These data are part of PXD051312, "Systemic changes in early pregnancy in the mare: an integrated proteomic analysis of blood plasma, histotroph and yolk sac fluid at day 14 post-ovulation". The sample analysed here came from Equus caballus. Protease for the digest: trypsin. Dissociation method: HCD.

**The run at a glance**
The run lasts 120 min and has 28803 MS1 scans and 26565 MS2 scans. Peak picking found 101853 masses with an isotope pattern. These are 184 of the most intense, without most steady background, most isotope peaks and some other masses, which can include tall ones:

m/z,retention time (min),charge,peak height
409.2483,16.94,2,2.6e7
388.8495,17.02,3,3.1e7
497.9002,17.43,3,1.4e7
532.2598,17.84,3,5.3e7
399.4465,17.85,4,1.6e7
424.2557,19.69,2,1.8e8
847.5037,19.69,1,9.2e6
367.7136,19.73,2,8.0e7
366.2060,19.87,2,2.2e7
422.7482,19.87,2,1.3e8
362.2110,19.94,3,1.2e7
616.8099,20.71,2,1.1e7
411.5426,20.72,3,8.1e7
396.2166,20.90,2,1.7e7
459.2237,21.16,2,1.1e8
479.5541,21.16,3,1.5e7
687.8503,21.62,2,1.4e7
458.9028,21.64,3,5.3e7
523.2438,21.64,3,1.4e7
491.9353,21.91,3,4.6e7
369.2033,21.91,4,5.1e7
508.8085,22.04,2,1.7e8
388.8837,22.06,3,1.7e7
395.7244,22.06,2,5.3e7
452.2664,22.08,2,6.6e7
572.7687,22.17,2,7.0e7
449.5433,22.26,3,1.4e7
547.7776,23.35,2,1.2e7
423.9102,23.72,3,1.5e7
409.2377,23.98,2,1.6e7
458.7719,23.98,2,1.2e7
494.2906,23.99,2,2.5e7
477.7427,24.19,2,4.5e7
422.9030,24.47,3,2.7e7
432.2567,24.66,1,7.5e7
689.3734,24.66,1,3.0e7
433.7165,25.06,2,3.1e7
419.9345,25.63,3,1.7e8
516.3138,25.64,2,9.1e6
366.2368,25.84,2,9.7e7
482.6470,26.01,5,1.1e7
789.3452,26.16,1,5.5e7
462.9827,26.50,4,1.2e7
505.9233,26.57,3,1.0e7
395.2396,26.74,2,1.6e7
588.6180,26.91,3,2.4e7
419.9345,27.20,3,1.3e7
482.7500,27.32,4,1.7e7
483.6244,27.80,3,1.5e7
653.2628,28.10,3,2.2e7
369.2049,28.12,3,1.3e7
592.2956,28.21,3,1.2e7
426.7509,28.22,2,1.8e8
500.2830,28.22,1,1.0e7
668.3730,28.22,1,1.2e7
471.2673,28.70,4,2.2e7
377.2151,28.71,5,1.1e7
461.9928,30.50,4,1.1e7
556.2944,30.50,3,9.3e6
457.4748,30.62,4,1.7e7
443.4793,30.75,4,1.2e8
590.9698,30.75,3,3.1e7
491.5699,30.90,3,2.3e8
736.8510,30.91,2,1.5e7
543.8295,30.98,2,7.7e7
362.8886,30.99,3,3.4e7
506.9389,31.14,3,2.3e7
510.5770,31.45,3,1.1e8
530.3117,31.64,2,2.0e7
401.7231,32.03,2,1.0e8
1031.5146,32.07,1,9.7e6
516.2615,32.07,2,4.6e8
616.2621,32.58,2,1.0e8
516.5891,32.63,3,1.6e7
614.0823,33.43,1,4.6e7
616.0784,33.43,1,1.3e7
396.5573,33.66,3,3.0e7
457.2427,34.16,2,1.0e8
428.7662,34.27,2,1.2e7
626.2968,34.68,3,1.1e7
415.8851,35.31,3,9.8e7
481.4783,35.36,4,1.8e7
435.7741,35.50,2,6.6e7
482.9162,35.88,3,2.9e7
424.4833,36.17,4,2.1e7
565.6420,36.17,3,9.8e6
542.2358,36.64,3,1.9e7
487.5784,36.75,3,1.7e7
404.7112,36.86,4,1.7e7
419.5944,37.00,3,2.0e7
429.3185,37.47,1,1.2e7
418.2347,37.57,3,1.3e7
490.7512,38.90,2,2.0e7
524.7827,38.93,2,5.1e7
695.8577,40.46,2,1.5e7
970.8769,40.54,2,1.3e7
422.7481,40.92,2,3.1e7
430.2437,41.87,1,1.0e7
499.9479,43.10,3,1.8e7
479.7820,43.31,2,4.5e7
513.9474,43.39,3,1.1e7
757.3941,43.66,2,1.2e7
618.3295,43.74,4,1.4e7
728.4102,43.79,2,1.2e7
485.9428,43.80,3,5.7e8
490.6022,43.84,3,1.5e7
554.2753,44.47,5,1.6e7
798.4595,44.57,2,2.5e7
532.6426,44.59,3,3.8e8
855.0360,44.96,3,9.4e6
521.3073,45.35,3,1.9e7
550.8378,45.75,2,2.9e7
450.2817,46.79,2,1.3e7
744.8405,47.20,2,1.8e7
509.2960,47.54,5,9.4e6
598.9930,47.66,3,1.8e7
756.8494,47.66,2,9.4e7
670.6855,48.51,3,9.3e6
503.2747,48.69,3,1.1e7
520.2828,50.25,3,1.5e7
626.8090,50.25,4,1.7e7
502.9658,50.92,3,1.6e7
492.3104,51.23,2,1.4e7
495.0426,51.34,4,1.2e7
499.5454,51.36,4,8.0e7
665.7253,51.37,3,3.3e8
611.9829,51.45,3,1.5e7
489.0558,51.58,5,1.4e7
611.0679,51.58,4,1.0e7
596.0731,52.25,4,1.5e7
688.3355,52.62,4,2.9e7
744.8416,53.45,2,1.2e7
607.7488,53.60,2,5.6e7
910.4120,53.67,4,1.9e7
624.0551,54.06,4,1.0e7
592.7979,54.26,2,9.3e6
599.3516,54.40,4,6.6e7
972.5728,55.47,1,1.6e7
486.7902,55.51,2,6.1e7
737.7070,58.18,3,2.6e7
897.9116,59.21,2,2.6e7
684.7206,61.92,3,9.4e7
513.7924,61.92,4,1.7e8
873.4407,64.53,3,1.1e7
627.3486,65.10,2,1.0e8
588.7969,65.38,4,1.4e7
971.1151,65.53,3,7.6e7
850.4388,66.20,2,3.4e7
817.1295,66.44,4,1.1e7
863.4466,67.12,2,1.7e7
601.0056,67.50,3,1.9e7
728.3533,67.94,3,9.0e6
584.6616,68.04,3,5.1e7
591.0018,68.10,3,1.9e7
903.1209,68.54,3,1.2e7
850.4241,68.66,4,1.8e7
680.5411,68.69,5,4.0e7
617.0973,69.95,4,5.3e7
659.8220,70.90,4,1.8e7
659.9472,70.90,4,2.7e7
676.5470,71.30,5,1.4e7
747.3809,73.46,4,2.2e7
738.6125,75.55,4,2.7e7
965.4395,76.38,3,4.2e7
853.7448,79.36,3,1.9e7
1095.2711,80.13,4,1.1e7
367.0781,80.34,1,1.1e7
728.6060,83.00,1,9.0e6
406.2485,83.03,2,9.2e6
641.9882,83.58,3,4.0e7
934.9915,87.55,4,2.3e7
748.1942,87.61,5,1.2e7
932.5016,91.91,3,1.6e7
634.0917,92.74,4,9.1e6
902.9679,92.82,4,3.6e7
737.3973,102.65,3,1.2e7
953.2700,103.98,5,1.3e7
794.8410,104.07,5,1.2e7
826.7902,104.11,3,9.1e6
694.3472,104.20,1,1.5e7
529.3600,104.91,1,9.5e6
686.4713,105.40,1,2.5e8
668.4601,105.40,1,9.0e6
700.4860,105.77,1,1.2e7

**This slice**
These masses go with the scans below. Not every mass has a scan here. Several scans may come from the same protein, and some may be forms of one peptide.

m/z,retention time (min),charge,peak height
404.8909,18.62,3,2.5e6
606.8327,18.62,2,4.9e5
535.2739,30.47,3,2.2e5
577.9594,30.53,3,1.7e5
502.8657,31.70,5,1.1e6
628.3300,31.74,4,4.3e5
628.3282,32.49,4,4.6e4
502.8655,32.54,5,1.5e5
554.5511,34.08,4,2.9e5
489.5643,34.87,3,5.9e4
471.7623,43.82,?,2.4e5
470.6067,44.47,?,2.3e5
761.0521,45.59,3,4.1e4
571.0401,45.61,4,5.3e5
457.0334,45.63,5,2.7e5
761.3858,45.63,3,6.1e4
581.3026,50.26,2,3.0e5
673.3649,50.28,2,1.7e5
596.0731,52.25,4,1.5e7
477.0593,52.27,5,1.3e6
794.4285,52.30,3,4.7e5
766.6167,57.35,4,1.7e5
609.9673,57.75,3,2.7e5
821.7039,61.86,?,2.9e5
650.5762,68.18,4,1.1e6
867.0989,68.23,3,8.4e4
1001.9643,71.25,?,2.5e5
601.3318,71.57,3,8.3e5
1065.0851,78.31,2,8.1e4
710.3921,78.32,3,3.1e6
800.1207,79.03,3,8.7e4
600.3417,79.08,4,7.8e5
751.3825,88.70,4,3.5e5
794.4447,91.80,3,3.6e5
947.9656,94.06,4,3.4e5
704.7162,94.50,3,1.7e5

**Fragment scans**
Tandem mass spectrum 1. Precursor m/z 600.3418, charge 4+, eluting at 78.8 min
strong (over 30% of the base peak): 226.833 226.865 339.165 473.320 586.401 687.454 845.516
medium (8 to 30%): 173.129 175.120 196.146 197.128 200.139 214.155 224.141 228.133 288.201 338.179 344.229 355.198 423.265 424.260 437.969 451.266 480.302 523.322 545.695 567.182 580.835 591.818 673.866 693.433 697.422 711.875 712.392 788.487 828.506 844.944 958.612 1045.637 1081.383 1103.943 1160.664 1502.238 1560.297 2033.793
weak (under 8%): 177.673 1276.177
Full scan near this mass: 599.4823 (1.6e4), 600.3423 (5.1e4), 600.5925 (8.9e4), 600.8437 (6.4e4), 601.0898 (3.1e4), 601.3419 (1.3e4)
Candidates: {"QLNLKLLDNWDSLGTTLGKLR": "99%"}
Peak annotations: 175.120 is y_1, 200.139 is y_3-NH3^2+, 214.155 is a_2, 224.141 is b_2-H2O, 228.133 is internal LN, 288.201 is y_2, 338.179 is b_3-H2O, 339.165 is b_3-NH3, 344.229 is y_6^2+, 423.265 is y_8^2+, 451.266 is b_4-H2O, 473.320 is y_4, 523.322 is y_10^2+, 580.835 is y_11^2+, 586.401 is y_5, 673.866 is y_12^2+, 687.454 is y_6, 693.433 is b_6-NH3, 711.875 is b_12-H2O^2+, 788.487 is y_7, 828.506 is y_8-NH3, 844.944 is y_15^2+, 845.516 is y_8, 958.612 is y_9, 1045.637 is y_10, 1160.664 is y_11

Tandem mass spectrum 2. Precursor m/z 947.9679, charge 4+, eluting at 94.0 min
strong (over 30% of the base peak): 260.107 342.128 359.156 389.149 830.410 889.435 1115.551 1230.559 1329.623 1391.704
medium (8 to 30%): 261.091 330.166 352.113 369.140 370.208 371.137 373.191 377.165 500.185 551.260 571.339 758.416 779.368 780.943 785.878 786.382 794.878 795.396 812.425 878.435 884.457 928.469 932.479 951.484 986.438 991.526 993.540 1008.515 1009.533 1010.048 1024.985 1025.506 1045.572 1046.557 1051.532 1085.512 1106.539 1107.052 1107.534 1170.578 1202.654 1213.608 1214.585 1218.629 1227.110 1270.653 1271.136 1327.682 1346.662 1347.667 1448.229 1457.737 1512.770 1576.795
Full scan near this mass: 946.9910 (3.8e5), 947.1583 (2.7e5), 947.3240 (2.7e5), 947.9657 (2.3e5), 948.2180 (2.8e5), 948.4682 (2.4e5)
Candidates: {"LMQC(+57.02)LSRPEDVKMALEFYKLSLEIQQMEQET isolated at M+1": "95%"}
Peak annotations: 260.107 is internal MQ, 261.091 is internal ME, 330.166 is internal SLE, 342.128 is internal PED, 359.156 is y_3-H2O, 370.208 is internal IQQ, 371.137 is internal QME-H2O, 373.191 is b_3, 377.165 is y_3, 389.149 is internal QME, 785.878 is b_13-H2O^2+, 786.382 is b_13-NH3^2+, 794.878 is b_13^2+, 830.410 is b_14^2+, 878.435 is b_15-NH3^2+, 889.435 is b_7, 951.484 is b_16^2+, 1008.515 is b_25^3+, 1024.985 is b_17^2+, 1106.539 is b_18^2+, 1115.551 is b_9, 1170.578 is b_19^2+, 1218.629 is b_20-NH3^2+, 1227.110 is b_20^2+, 1230.559 is b_10, 1270.653 is b_21^2+, 1271.136 is y_21-NH3^2+, 1329.623 is b_11, 1391.704 is b_23^2+, 1448.229 is b_24^2+, 1457.737 is b_12, 1576.795 is y_13

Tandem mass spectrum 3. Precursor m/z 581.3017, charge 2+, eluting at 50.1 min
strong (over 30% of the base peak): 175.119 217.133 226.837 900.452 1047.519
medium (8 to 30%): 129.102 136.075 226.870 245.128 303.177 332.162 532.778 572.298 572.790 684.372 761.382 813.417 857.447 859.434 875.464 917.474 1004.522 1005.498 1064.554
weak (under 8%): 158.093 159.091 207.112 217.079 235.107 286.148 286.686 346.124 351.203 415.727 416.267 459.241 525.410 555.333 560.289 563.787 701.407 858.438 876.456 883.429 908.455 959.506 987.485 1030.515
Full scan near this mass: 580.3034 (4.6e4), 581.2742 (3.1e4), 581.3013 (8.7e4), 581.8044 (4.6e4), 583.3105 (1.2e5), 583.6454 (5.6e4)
Candidates: {"PFSEELRQR": "99%"}
Peak annotations: 158.093 is y_1-NH3, 175.119 is y_1, 207.112 is internal FS-CO, 217.133 is a_2, 235.107 is internal FS, 245.128 is b_2, 286.148 is y_2-NH3, 286.686 is y_4^2+, 303.177 is y_2, 332.162 is b_3, 346.124 is internal SEE, 351.203 is y_5^2+, 415.727 is y_6^2+, 459.241 is y_7^2+, 532.778 is y_8^2+, 555.333 is y_4-NH3, 572.298 is prec-H2O^2+, 572.790 is prec-NH3^2+, 684.372 is y_5-NH3, 701.407 is y_5, 813.417 is y_6-NH3, 859.434 is b_7, 900.452 is y_7-NH3, 917.474 is y_7, 987.485 is b_8, 1047.519 is y_8-NH3, 1064.554 is y_8

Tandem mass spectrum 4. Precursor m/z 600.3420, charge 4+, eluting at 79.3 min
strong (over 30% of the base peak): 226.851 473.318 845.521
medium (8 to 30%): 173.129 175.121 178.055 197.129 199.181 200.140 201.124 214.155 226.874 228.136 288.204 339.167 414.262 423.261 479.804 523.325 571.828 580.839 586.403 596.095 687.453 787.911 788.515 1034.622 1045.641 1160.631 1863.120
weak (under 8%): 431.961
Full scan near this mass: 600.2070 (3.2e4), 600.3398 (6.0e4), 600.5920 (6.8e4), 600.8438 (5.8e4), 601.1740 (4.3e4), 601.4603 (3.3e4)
The same precursor as scan 1. Recurring here: that scan's y_4, y_5, y_6, y_8, y_8^2+, y_10, y_10^2+ and y_11^2+.
Candidates: {"QLNLKLLDNWDSLGTTLGKLR": "90%"}
Peak annotations: 173.129 is internal SL-CO, 175.121 is y_1, 200.140 is y_3-NH3^2+, 201.124 is internal SL, 214.155 is a_2, 228.136 is internal LN, 288.204 is y_2, 339.167 is b_3-NH3, 414.262 is y_8-H2O^2+, 423.261 is y_8^2+, 473.318 is y_4, 479.804 is y_9^2+, 523.325 is y_10^2+, 571.828 is y_11-H2O^2+, 580.839 is y_11^2+, 586.403 is y_5, 596.095 is prec-NH3^4+, 687.453 is y_6, 845.521 is y_8, 1045.641 is y_10

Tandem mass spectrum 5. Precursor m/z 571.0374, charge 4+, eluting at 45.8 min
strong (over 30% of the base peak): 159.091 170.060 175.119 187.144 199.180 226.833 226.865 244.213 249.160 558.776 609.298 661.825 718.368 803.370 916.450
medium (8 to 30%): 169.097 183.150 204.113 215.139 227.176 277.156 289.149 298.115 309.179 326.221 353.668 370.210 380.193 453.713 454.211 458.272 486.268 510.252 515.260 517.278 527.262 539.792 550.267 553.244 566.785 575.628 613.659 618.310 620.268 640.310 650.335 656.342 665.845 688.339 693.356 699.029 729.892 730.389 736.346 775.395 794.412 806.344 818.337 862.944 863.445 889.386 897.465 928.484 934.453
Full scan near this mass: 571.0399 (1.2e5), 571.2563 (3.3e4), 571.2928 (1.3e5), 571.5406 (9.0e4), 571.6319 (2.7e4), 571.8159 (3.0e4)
Candidates: {"WQELHEKLTPLAEEMRDR": "90%"}
Peak annotations: 159.091 is immonium W, 175.119 is y_1, 289.149 is y_4^2+, 298.115 is b_2-NH3, 353.668 is y_5^2+, 380.193 is internal ELH, 453.713 is y_7^2+, 510.252 is y_8^2+, 550.267 is y_9-NH3^2+, 558.776 is y_9^2+, 566.785 is prec-NH3^4+, 575.628 is y_14^3+, 609.298 is y_10^2+, 656.342 is y_16^3+, 665.845 is y_11^2+, 699.029 is y_17^3+, 729.892 is y_12^2+, 730.389 is y_12^2+ 13C, 794.412 is y_13^2+, 806.344 is b_6-NH3, 818.337 is y_6-NH3, 862.944 is y_14^2+, 863.445 is y_14^2+ 13C, 889.386 is y_7-NH3, 934.453 is b_7-NH3

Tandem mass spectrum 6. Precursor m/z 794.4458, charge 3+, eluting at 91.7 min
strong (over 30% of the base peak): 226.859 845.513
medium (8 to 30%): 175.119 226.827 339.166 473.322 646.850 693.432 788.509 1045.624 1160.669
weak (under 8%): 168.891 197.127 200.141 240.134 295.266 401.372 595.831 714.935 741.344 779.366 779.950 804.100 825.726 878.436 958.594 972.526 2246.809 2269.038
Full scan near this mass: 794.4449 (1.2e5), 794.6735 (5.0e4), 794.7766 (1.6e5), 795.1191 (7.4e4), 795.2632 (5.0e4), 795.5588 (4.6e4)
Compared with scan 1, the neutral mass is about 17.02 Da lighter. Recurring here: scan 1's y_1, y_4, y_8, y_9, y_10 and y_11.
Candidates: {"(-17.03)-QLNLKLLDNWDSLGTTLGKLR": "90%"}
Peak annotations: 175.119 is y_1, 197.127 is a_2, 200.141 is y_3-NH3^2+, 339.166 is b_3, 473.322 is y_4, 693.432 is b_6, 788.509 is y_7, 845.513 is y_8, 958.594 is y_9, 1045.624 is y_10, 1160.669 is y_11

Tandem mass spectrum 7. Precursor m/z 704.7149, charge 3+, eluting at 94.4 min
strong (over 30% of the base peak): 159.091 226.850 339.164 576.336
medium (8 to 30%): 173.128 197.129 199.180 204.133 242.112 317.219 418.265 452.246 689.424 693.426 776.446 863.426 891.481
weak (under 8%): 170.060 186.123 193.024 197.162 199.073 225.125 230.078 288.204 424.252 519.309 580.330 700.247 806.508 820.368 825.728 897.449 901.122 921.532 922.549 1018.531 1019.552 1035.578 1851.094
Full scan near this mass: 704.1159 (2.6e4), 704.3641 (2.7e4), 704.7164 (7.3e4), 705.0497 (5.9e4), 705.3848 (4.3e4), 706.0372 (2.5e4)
Against scan 6, the neutral mass is about 269.19 Da lighter. The peaks in common include that scan's b_3 and b_6. Shifted by that mass: that scan's y_4 to 204.133 (y_2 here), y_7 to 519.309 (y_5 here), y_10 to 776.446 (y_8 here), y_11 to 891.481 (y_9 here).
Candidates: {"(-17.03)-QLNLKLLDNWDSLGTTLGK": "99%"}
Peak annotations: 159.091 is immonium W, 186.123 is y_2-H2O, 197.129 is a_2, 204.133 is y_2, 225.125 is b_2, 317.219 is y_3, 339.164 is b_3, 418.265 is y_4, 424.252 is a_4, 452.246 is b_4, 519.309 is y_5, 576.336 is y_6, 689.424 is y_7, 693.426 is b_6, 776.446 is y_8, 806.508 is b_7, 891.481 is y_9, 921.532 is b_8, 1018.531 is b_9-NH3, 1035.578 is b_9

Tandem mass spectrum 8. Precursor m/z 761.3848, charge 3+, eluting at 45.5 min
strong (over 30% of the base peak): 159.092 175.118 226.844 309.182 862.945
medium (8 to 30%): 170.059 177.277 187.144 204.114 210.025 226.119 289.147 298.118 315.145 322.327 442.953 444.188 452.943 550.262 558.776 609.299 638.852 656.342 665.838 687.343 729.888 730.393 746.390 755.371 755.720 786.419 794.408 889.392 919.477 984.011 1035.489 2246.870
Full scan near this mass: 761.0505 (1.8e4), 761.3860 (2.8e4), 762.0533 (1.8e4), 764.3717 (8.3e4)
Candidates: {"WQELHEKLTPLAEEMRDR isolated at M+1": "99%"}
Peak annotations: 159.092 is immonium W, 175.118 is y_1, 289.147 is y_4^2+, 298.118 is b_2-NH3, 315.145 is b_2, 444.188 is b_3, 550.262 is y_9-NH3^2+, 558.776 is y_9^2+, 609.299 is y_10^2+, 665.838 is y_11^2+, 729.888 is y_12^2+, 730.393 is y_12^2+ 13C, 755.371 is prec-NH3^3+, 794.408 is y_13^2+, 862.945 is y_14^2+, 889.392 is y_7-NH3, 919.477 is y_15^2+, 984.011 is y_16^2+

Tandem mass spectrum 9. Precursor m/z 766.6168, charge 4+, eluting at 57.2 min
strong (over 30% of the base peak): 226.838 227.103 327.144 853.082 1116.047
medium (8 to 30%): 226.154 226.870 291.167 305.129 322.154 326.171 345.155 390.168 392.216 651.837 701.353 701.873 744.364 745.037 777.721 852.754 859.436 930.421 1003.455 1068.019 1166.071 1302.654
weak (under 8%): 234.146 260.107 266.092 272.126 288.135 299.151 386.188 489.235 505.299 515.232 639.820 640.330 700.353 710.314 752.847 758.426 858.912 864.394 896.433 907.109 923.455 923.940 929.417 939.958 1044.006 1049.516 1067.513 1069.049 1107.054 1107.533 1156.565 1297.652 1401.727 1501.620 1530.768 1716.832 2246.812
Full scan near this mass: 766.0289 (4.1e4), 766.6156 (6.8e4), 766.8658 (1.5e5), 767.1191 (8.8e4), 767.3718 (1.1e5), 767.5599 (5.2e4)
Candidates: {"GTWYPEVPKC(+57.02)EWEVPRGC(+57.02)QQALTGSK": "99%"}
Peak annotations: 226.154 is internal PK, 227.103 is internal PE, 234.146 is y_2, 288.135 is internal TW, 291.167 is y_3, 326.171 is internal PEV, 327.144 is b_3-H2O, 345.155 is b_3, 386.188 is internal PKC(+57.02), 390.168 is internal YPE, 392.216 is y_4, 489.235 is internal YPEV, 505.299 is y_5, 515.232 is internal PKC(+57.02)E, 651.837 is y_12^2+, 701.353 is y_13^2+, 744.364 is y_19^3+, 852.754 is y_22^3+, 853.082 is y_22^3+ 13C, 858.912 is y_15^2+, 907.109 is y_23^3+, 923.455 is y_16^2+, 930.421 is b_8, 1003.455 is y_17^2+, 1049.516 is y_10, 1067.513 is y_18^2+, 1068.019 is y_18^2+ 13C, 1107.054 is y_19-H2O^2+, 1107.533 is y_19-NH3^2+, 1116.047 is y_19^2+, 1156.565 is y_20-H2O^2+, 1302.654 is y_12, 1401.727 is y_13, 1530.768 is y_14, 1716.832 is y_15

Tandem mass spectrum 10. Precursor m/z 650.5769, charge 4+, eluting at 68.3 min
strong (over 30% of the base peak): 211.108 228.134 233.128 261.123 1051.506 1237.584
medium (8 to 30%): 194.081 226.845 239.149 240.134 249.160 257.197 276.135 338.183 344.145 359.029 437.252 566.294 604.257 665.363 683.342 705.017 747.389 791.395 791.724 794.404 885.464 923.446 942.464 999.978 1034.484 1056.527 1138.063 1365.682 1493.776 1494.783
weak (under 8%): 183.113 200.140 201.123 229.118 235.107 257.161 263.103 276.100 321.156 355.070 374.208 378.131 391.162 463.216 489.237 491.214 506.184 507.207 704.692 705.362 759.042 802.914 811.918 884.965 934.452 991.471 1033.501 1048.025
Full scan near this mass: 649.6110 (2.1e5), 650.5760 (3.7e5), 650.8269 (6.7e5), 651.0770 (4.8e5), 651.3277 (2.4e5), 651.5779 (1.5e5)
Candidates: {"VQPYLDDFQKKWQEEVEVYR": "99%"}
Peak annotations: 200.140 is a_2, 201.123 is internal LD-CO, 211.108 is b_2-NH3, 228.134 is b_2, 229.118 is internal LD, 233.128 is internal PY-CO, 235.107 is internal DF-CO, 257.161 is internal QK, 257.197 is internal KK, 261.123 is internal PY, 263.103 is internal DF, 276.135 is internal FQ, 321.156 is y_2-NH3, 338.183 is y_2, 344.145 is internal LDD, 374.208 is internal PYL, 378.131 is internal DDF, 391.162 is internal DFQ, 437.252 is y_3, 489.237 is internal PYLD, 491.214 is internal LDDF, 507.207 is internal YLDD, 566.294 is y_4, 665.363 is y_5, 683.342 is y_10^2+, 704.692 is y_16^3+, 747.389 is y_11^2+, 759.042 is y_17^3+, 791.395 is y_18^3+, 791.724 is y_18^3+ 13C, 794.404 is y_6, 802.914 is y_12-NH3^2+, 884.965 is y_13^2+, 885.464 is y_13^2+ 13C, 923.446 is y_7, 942.464 is y_14^2+, 991.471 is y_15-NH3^2+, 999.978 is y_15^2+, 1033.501 is y_8-H2O, 1034.484 is y_8-NH3, 1051.506 is y_8, 1056.527 is y_16^2+, 1138.063 is y_17^2+, 1237.584 is y_9, 1365.682 is y_10, 1493.776 is y_11, 1494.783 is y_11 13C

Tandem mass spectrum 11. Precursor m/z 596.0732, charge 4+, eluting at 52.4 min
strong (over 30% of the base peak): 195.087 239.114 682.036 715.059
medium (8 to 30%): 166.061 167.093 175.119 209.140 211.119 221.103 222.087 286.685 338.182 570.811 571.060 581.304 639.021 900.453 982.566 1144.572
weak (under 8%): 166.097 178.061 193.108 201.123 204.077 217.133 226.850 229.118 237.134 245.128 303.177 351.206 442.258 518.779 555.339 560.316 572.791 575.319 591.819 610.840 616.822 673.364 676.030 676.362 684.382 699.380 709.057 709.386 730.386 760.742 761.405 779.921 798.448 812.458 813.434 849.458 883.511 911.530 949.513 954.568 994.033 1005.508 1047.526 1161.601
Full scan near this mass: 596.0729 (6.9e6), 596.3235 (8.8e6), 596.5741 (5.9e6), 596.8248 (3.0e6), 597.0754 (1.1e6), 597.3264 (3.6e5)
Relative to scan 3, the neutral mass is about 1219.67 Da heavier. Recurring here: scan 3's y_1, y_2, y_4^2+ and y_5^2+.
Candidates: {"THVESLRVNLAPFSEELRQR": "99%"}
Peak annotations: 175.119 is y_1, 201.123 is internal SL, 209.140 is internal HV-CO, 211.119 is a_2, 217.133 is internal PF-CO, 221.103 is b_2-H2O, 229.118 is internal VE, 237.134 is internal HV, 239.114 is b_2, 245.128 is internal PF, 286.685 is y_4^2+, 303.177 is y_2, 338.182 is b_3, 351.206 is y_5^2+, 518.779 is b_9^2+, 555.339 is y_4-NH3, 570.811 is y_19^4+, 571.060 is y_19^4+ 13C, 572.791 is y_9-NH3^2+, 575.319 is b_10^2+, 581.304 is y_9^2+, 591.819 is prec-NH3^4+, 610.840 is b_11^2+, 616.822 is y_10^2+, 639.021 is y_16^3+, 673.364 is y_11^2+, 682.036 is y_17^3+, 684.382 is y_5-NH3, 715.059 is y_18^3+, 730.386 is y_12^2+, 760.742 is y_19^3+, 779.921 is y_13^2+, 849.458 is y_14-NH3^2+, 900.453 is y_7-NH3, 949.513 is y_16-NH3^2+, 1047.526 is y_8-NH3, 1144.572 is y_9-NH3, 1161.601 is y_9

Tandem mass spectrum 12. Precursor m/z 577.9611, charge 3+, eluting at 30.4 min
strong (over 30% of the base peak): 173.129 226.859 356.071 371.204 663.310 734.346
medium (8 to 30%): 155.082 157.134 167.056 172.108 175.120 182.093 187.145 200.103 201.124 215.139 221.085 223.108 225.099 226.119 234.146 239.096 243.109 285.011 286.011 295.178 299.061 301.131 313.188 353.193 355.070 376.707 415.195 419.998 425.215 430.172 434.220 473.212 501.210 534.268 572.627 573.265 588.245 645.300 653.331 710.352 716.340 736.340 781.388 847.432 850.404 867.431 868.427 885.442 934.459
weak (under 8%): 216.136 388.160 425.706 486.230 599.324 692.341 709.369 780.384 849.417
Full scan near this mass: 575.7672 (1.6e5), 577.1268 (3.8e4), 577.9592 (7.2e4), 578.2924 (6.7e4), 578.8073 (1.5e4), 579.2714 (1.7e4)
Candidates: {"QALKDGGGASLAEYHSK": "99%"}
Peak annotations: 172.108 is a_2, 173.129 is internal SL-CO, 182.093 is b_2-H2O, 200.103 is b_2, 201.124 is internal SL, 216.136 is y_2-H2O, 225.099 is internal HS, 234.146 is y_2, 243.109 is internal GGGA, 295.178 is b_3-H2O, 301.131 is internal YH, 313.188 is b_3, 353.193 is y_3-H2O, 371.204 is y_3, 388.160 is internal YHS, 430.172 is internal EYH, 434.220 is b_10-H2O^2+, 501.210 is internal AEYH, 534.268 is y_4, 645.300 is y_5-H2O, 653.331 is b_7-NH3, 663.310 is y_5, 709.369 is b_8-H2O, 710.352 is y_14^2+, 716.340 is y_6-H2O, 734.346 is y_6, 781.388 is b_9-NH3, 847.432 is y_7, 867.431 is b_10-H2O, 868.427 is b_10-NH3, 885.442 is b_10, 934.459 is y_8

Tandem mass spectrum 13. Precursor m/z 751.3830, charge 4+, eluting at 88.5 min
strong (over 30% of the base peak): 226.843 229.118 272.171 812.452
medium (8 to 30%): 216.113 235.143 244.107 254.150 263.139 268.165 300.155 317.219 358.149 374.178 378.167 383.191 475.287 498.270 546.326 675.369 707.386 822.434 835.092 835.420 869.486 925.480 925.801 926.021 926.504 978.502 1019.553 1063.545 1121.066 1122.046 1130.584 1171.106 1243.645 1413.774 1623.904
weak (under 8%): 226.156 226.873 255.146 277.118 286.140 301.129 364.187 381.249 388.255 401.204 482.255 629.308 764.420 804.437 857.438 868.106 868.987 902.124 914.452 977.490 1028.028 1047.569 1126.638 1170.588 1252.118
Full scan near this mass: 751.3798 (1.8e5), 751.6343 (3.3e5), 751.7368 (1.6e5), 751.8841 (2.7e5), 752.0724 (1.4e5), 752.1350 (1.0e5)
Candidates: {"DLATVYVDAVKDSGREYVAQFEASALGK": "99%"}
Peak annotations: 229.118 is b_2, 286.140 is internal VDA, 300.155 is b_3, 317.219 is y_3, 364.187 is internal TVY, 378.167 is internal YVD, 383.191 is b_4-H2O, 388.255 is y_4, 401.204 is b_4, 475.287 is y_5, 482.255 is b_5-H2O, 546.326 is y_6, 675.369 is y_7, 804.437 is y_8-H2O, 822.434 is y_8, 835.092 is y_23^3+, 835.420 is y_23^3+ 13C, 868.106 is y_24^3+, 914.452 is y_17^2+, 925.480 is y_26^3+, 978.502 is y_18^2+, 1028.028 is y_19^2+, 1063.545 is y_20^2+, 1121.066 is y_21^2+, 1170.588 is y_22^2+, 1252.118 is y_23^2+

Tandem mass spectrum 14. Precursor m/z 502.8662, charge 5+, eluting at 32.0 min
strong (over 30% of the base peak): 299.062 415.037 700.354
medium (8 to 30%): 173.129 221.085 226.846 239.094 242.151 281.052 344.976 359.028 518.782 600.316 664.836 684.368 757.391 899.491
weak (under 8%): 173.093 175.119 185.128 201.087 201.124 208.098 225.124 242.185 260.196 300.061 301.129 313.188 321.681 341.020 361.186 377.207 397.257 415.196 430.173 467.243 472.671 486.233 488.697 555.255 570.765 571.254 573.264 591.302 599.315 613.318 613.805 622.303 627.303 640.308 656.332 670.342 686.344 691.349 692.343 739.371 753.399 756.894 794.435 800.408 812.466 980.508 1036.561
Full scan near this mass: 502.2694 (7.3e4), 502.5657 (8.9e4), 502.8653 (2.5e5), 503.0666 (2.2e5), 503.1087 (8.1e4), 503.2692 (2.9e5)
Candidates: {"LQALKDGGGASLAEYHSKASEHLK": "99%"}
Peak annotations: 225.124 is b_2-NH3, 242.151 is b_2, 242.185 is y_2-H2O, 260.196 is y_2, 313.188 is b_3, 397.257 is y_3, 430.173 is internal EYH, 467.243 is y_12^3+, 518.782 is y_9^2+, 591.302 is y_10-H2O^2+, 600.316 is y_10^2+, 656.332 is y_11-NH3^2+, 664.836 is y_11^2+, 684.368 is y_6, 691.349 is y_12-H2O^2+, 700.354 is y_12^2+, 756.894 is y_13^2+, 757.391 is y_13^2+ 13C, 800.408 is y_14^2+, 812.466 is y_7, 899.491 is y_8, 980.508 is b_11-H2O, 1036.561 is y_9

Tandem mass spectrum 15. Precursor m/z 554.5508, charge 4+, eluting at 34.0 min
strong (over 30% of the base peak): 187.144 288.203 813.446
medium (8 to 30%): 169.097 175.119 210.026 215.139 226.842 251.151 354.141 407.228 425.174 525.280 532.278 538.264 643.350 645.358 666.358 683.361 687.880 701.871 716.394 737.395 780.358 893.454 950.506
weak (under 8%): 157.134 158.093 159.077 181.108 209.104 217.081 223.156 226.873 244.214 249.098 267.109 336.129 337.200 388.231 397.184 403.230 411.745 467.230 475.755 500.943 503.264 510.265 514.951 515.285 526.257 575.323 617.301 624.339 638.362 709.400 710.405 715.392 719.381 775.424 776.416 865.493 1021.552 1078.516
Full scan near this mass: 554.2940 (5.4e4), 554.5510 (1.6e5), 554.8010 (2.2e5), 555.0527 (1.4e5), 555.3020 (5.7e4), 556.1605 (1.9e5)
Candidates: {"ASEHLKALSEKAHPALEDLR": "99%"}
Peak annotations: 158.093 is y_1-NH3, 159.077 is b_2, 169.097 is internal PA, 175.119 is y_1, 181.108 is internal AH-CO, 209.104 is internal AH, 217.081 is internal SE, 223.156 is internal HL-CO, 249.098 is internal EH-H2O, 251.151 is internal HL, 267.109 is internal EH, 288.203 is y_2, 336.129 is internal SEH-H2O, 337.200 is internal KAH, 354.141 is internal SEH, 397.184 is a_4, 403.230 is y_3, 407.228 is y_7^2+, 425.174 is b_4, 475.755 is y_8^2+, 510.265 is a_5, 532.278 is y_4, 538.264 is b_5, 575.323 is y_10^2+, 624.339 is b_12-H2O^2+, 638.362 is a_6, 645.358 is y_5, 666.358 is b_6, 683.361 is y_12^2+, 701.871 is b_13^2+, 709.400 is a_7, 715.392 is y_19^3+, 716.394 is y_6, 719.381 is b_7-H2O, 737.395 is b_7, 775.424 is y_14^2+, 813.446 is y_7, 950.506 is y_8, 1021.552 is y_9

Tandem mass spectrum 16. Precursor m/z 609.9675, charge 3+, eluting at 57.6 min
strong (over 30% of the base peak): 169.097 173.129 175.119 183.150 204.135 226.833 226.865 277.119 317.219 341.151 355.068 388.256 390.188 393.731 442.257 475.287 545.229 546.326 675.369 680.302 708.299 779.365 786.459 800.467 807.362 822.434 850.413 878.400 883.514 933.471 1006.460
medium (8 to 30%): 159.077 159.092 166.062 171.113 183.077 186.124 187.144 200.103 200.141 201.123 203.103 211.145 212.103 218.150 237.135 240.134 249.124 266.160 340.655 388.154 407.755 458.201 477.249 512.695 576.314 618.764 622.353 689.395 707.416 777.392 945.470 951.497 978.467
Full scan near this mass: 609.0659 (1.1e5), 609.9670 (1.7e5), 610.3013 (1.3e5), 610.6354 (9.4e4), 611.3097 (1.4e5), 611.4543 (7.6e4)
Against scan 13, this peptide measures about 1174.62 Da lighter. Recurring here: that scan's y_3, y_4, y_5, y_6, y_7 and y_8.
Candidates: {"DSGREYVAQFEASALGK": "99%"}
Peak annotations: 186.124 is y_2-H2O, 204.135 is y_2, 317.219 is y_3, 388.256 is y_4, 475.287 is y_5, 545.229 is b_5, 546.326 is y_6, 675.369 is y_7, 680.302 is a_6, 708.299 is b_6, 779.365 is a_7, 807.362 is b_7, 822.434 is y_8, 878.400 is b_8, 933.471 is y_9-NH3, 978.467 is a_9, 1006.460 is b_9

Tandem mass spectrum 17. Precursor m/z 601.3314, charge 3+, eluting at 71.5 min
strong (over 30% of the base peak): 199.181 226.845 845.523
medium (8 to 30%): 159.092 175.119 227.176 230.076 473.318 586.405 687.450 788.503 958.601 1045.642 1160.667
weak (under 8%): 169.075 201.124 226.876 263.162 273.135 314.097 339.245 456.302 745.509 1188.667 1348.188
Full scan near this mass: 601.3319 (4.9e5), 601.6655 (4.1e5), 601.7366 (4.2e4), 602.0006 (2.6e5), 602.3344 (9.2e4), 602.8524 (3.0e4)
Against scan 1, the neutral mass is about 596.37 Da lighter. Recurring here: scan 1's y_4, y_5, y_6, y_7, y_8, y_9, y_10 and y_11.
Candidates: {"LLDNWDSLGTTLGKLR": "99%"}
Peak annotations: 159.092 is immonium W, 175.119 is y_1, 199.181 is a_2, 201.124 is internal SL, 227.176 is b_2, 230.076 is internal DN, 473.318 is y_4, 586.405 is y_5, 687.450 is y_6, 788.503 is y_7, 845.523 is y_8, 958.601 is y_9, 1045.642 is y_10, 1160.667 is y_11

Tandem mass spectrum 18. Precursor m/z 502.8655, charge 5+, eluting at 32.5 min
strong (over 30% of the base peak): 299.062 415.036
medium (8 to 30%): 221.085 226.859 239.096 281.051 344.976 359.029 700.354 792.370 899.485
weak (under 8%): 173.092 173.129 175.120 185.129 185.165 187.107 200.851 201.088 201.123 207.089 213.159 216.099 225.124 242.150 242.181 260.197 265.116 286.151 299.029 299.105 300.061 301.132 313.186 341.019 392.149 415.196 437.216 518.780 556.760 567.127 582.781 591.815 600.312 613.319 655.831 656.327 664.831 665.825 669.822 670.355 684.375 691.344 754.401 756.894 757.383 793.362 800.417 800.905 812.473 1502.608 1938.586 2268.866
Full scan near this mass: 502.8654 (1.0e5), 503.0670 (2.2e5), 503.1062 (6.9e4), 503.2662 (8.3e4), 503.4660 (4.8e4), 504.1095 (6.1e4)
The same precursor as scan 14. Shared peaks include that scan's y_7, y_8, y_9^2+, y_10^2+, y_11^2+, y_12^2+, y_13^2+ and y_14^2+.
Candidates: {"LQALKDGGGASLAEYHSKASEHLK": "99%"}
Peak annotations: 225.124 is b_2-NH3, 242.150 is b_2, 260.197 is y_2, 313.186 is b_3, 518.780 is y_9^2+, 600.312 is y_10^2+, 613.319 is y_5, 655.831 is y_11-H2O^2+, 656.327 is y_11-NH3^2+, 664.831 is y_11^2+, 684.375 is y_6, 691.344 is y_12-H2O^2+, 700.354 is y_12^2+, 756.894 is y_13^2+, 800.417 is y_14^2+, 812.473 is y_7, 899.485 is y_8

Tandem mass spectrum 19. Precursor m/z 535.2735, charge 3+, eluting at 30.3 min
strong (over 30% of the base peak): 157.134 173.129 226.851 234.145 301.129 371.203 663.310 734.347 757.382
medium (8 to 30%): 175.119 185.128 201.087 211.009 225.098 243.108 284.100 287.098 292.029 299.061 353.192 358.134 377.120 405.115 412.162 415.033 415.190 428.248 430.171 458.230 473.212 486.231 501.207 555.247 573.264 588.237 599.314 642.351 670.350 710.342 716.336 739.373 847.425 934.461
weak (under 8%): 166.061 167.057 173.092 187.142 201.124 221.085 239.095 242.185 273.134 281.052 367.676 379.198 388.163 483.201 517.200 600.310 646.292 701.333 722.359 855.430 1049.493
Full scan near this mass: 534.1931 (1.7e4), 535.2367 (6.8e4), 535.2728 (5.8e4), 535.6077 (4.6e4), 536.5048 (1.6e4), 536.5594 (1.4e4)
Against scan 12, this peptide measures about 128.06 Da lighter. Recurring here: that scan's y_2, y_3, y_5, y_6, y_7, y_8 and y_14^2+. Moved by the same mass: that scan's b_3 to 185.128 (b_2 here), b_10 to 757.382 (b_9 here).
Candidates: {"ALKDGGGASLAEYHSK": "99%"}
Peak annotations: 157.134 is a_2, 173.092 is internal AE-CO, 173.129 is internal SL-CO, 185.128 is b_2, 201.087 is internal AE, 201.124 is internal SL, 225.098 is internal HS, 234.145 is y_2, 242.185 is internal LK, 243.108 is internal GGGA, 273.134 is internal YH-CO, 287.098 is internal DGGG, 301.129 is internal YH, 353.192 is y_3-H2O, 367.676 is y_6^2+, 371.203 is y_3, 379.198 is b_9^2+, 388.163 is internal YHS, 412.162 is internal EYH-H2O, 428.248 is b_4, 430.171 is internal EYH, 501.207 is internal AEYH, 517.200 is internal EYHS, 599.314 is b_7, 646.292 is y_13^2+, 663.310 is y_5, 670.350 is b_8, 701.333 is y_14-H2O^2+, 710.342 is y_14^2+, 716.336 is y_6-H2O, 734.347 is y_6, 739.373 is b_9-H2O, 757.382 is b_9, 847.425 is y_7, 934.461 is y_8

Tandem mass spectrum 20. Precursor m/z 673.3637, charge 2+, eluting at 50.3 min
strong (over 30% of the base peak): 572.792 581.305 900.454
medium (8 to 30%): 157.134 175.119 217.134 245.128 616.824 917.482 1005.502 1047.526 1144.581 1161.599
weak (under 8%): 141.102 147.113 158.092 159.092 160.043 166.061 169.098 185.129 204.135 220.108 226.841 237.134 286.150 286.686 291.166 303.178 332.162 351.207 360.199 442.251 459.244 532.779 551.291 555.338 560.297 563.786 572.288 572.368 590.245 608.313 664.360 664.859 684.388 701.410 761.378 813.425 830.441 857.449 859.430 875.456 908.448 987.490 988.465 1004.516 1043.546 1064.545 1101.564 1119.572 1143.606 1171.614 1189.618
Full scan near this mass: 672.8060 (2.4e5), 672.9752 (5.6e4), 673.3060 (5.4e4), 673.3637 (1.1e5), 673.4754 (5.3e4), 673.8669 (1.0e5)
Compared with scan 3, the neutral mass is about 184.12 Da heavier. The two peak together, so the shorter may have broken off the longer in the ion source. Shared peaks include scan 3's y_1, y_2, y_5, y_5^2+, y_7, y_7^2+, y_8 and y_8^2+. Moved by the same mass: that scan's b_7 to 1043.546 (b_9 here), b_8 to 1171.614 (b_10 here).
Candidates: {"LAPFSEELRQR": "99%"}
Peak annotations: 141.102 is internal AP-CO, 157.134 is a_2, 158.092 is y_1-NH3, 169.098 is internal AP, 175.119 is y_1, 185.129 is b_2, 217.134 is internal PF-CO, 245.128 is internal PF, 286.150 is y_2-NH3, 303.178 is y_2, 332.162 is internal PFS, 351.207 is y_5^2+, 442.251 is y_3-NH3, 459.244 is y_7^2+, 532.779 is y_8^2+, 555.338 is y_4-NH3, 572.368 is y_4, 572.792 is y_9-NH3^2+, 581.305 is y_9^2+, 590.245 is internal PFSEE, 608.313 is y_10-NH3^2+, 616.824 is y_10^2+, 664.360 is prec-H2O^2+, 664.859 is prec-NH3^2+, 701.410 is y_5, 813.425 is y_6-NH3, 900.454 is y_7-NH3, 917.482 is y_7, 1043.546 is b_9, 1047.526 is y_8-NH3, 1064.545 is y_8, 1144.581 is y_9-NH3, 1161.599 is y_9, 1171.614 is b_10

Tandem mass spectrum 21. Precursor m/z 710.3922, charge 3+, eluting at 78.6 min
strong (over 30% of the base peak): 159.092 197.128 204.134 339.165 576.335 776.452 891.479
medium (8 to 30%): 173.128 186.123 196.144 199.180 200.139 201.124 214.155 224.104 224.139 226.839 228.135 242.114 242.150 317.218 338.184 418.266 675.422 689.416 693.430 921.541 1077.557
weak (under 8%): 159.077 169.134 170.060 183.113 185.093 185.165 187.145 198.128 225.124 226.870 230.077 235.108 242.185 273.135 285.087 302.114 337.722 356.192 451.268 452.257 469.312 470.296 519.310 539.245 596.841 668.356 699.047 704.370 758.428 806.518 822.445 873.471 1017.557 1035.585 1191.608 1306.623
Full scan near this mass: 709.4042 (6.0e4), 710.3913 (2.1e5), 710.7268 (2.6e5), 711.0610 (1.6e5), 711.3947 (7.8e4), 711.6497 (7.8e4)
Compared with scan 7, this peptide measures about 17.03 Da heavier. Recurring here: scan 7's y_2, y_3, y_4, y_5, y_6, y_7, y_8 and y_9. Shifted by that mass: scan 7's b_2 to 242.150, b_3 to 356.192.
Candidates: {"QLNLKLLDNWDSLGTTLGK": "99%"}
Peak annotations: 159.077 is internal GT, 159.092 is immonium W, 186.123 is y_2-H2O, 200.139 is internal LN-CO, 201.124 is y_4-NH3^2+, 204.134 is y_2, 214.155 is a_2, 224.139 is b_2-H2O, 225.124 is b_2-NH3, 228.135 is internal LN, 230.077 is internal DN, 242.150 is b_2, 242.185 is internal LK, 302.114 is internal WD, 317.218 is y_3, 338.184 is b_3-H2O, 339.165 is b_3-NH3, 356.192 is b_3, 418.266 is y_4, 451.268 is b_4-H2O, 469.312 is internal LNLK, 470.296 is internal KLLD, 519.310 is y_5, 576.335 is y_6, 668.356 is b_11-H2O^2+, 689.416 is y_7, 693.430 is b_6-NH3, 776.452 is y_8, 806.518 is b_7-NH3, 873.471 is y_9-H2O, 891.479 is y_9, 921.541 is b_8-NH3, 1035.585 is b_9-NH3, 1077.557 is y_10, 1191.608 is y_11, 1306.623 is y_12

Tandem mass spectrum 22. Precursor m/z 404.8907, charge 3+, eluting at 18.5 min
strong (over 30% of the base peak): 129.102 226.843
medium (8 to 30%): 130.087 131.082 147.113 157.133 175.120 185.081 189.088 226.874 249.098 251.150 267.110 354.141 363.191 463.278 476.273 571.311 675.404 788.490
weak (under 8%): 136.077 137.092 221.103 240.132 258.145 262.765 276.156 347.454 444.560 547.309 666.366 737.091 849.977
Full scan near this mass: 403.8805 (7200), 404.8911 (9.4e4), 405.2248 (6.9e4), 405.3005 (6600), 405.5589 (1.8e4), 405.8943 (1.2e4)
Candidates: {"ASEHLKALSEK": "99%"}
Peak annotations: 129.102 is y_1-H2O, 130.087 is y_1-NH3, 131.082 is a_2, 147.113 is y_1, 258.145 is y_2-H2O, 276.156 is y_2, 354.141 is internal SEH, 363.191 is y_3, 463.278 is y_8^2+, 476.273 is y_4, 547.309 is y_5, 571.311 is y_10^2+, 675.404 is y_6, 788.490 is y_7

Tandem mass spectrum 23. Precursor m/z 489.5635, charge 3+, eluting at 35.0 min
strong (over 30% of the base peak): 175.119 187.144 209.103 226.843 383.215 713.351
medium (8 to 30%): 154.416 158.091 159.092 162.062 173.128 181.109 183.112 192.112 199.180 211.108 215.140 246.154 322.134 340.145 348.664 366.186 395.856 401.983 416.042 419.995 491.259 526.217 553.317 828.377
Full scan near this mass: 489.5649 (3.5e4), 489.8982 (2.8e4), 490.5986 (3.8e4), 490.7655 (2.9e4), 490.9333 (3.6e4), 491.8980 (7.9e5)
Candidates: {"HAMWIDC(+57.02)GIHAR": "99%"}
Peak annotations: 158.091 is y_1-NH3, 159.092 is immonium W, 175.119 is y_1, 181.109 is a_2, 192.112 is y_3^2+, 209.103 is b_2, 246.154 is y_2, 322.134 is b_3-H2O, 340.145 is b_3, 348.664 is y_6-NH3^2+, 366.186 is y_3-NH3, 383.215 is y_3, 526.217 is b_4, 553.317 is y_5, 713.351 is y_6, 828.377 is y_7

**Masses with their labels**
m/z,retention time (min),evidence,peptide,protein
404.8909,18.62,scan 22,ASEHLKALSEK,APOA1
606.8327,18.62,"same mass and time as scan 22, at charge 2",ASEHLKALSEK,APOA1
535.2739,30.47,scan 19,ALKDGGGASLAEYHSK,APOA1
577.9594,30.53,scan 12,QALKDGGGASLAEYHSK,APOA1
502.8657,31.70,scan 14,LQALKDGGGASLAEYHSKASEHLK,APOA1
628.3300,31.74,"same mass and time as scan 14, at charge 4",LQALKDGGGASLAEYHSKASEHLK,APOA1
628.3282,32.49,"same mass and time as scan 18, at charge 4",LQALKDGGGASLAEYHSKASEHLK,APOA1
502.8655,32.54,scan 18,LQALKDGGGASLAEYHSKASEHLK,APOA1
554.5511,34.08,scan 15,ASEHLKALSEKAHPALEDLR,APOA1
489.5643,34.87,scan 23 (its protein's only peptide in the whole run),HAMWIDC(+57.02)GIHAR,CPB2 (rests on one peptide)
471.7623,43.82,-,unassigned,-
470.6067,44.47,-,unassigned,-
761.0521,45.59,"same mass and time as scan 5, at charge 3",WQELHEKLTPLAEEMRDR,APOA1
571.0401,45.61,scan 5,WQELHEKLTPLAEEMRDR,APOA1
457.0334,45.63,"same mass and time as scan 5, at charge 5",WQELHEKLTPLAEEMRDR,APOA1
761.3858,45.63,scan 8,WQELHEKLTPLAEEMRDR isolated at M+1,APOA1
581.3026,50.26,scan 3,PFSEELRQR,APOA1
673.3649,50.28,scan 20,LAPFSEELRQR,APOA1
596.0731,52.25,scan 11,THVESLRVNLAPFSEELRQR,APOA1
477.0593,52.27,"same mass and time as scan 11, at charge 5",THVESLRVNLAPFSEELRQR,APOA1
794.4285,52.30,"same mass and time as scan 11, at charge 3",THVESLRVNLAPFSEELRQR,APOA1
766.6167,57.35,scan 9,GTWYPEVPKC(+57.02)EWEVPRGC(+57.02)QQALTGSK,Sushi domain-containing protein (F6YWC0)
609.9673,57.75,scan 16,DSGREYVAQFEASALGK,APOA1
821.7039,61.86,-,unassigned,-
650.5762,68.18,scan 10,VQPYLDDFQKKWQEEVEVYR,APOA1
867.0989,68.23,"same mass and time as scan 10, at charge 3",VQPYLDDFQKKWQEEVEVYR,APOA1
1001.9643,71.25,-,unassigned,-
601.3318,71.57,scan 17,LLDNWDSLGTTLGKLR,APOA1
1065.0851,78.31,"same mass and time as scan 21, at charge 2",QLNLKLLDNWDSLGTTLGK,APOA1
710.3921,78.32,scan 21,QLNLKLLDNWDSLGTTLGK,APOA1
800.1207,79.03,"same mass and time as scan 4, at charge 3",QLNLKLLDNWDSLGTTLGKLR,APOA1
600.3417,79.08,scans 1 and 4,QLNLKLLDNWDSLGTTLGKLR,APOA1
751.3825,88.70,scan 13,DLATVYVDAVKDSGREYVAQFEASALGK,APOA1
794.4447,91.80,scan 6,(-17.03)-QLNLKLLDNWDSLGTTLGKLR,APOA1
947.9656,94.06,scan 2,LMQC(+57.02)LSRPEDVKMALEFYKLSLEIQQMEQET isolated at M+1,Sushi domain-containing protein (F6YWC0)
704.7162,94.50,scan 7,(-17.03)-QLNLKLLDNWDSLGTTLGK,APOA1

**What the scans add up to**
- Scans 1, 3, 4, 5, 6, 7, 8, 10, 11, 12, 13, 14, 15, 16, 17, 18, 19, 20, 21 and 22: 15 peptides of Apolipoprotein A-I (APOA1, A0A9L0RR06). These scans cover residues 36-84, 120-139, 142-159, 162-181 and 186-223 of its 251 residues.
- Scans 2 and 9: 2 peptides of Sushi domain-containing protein (LOC106783161, F6YWC0). These scans cover residues 137-193 of its 193 residues.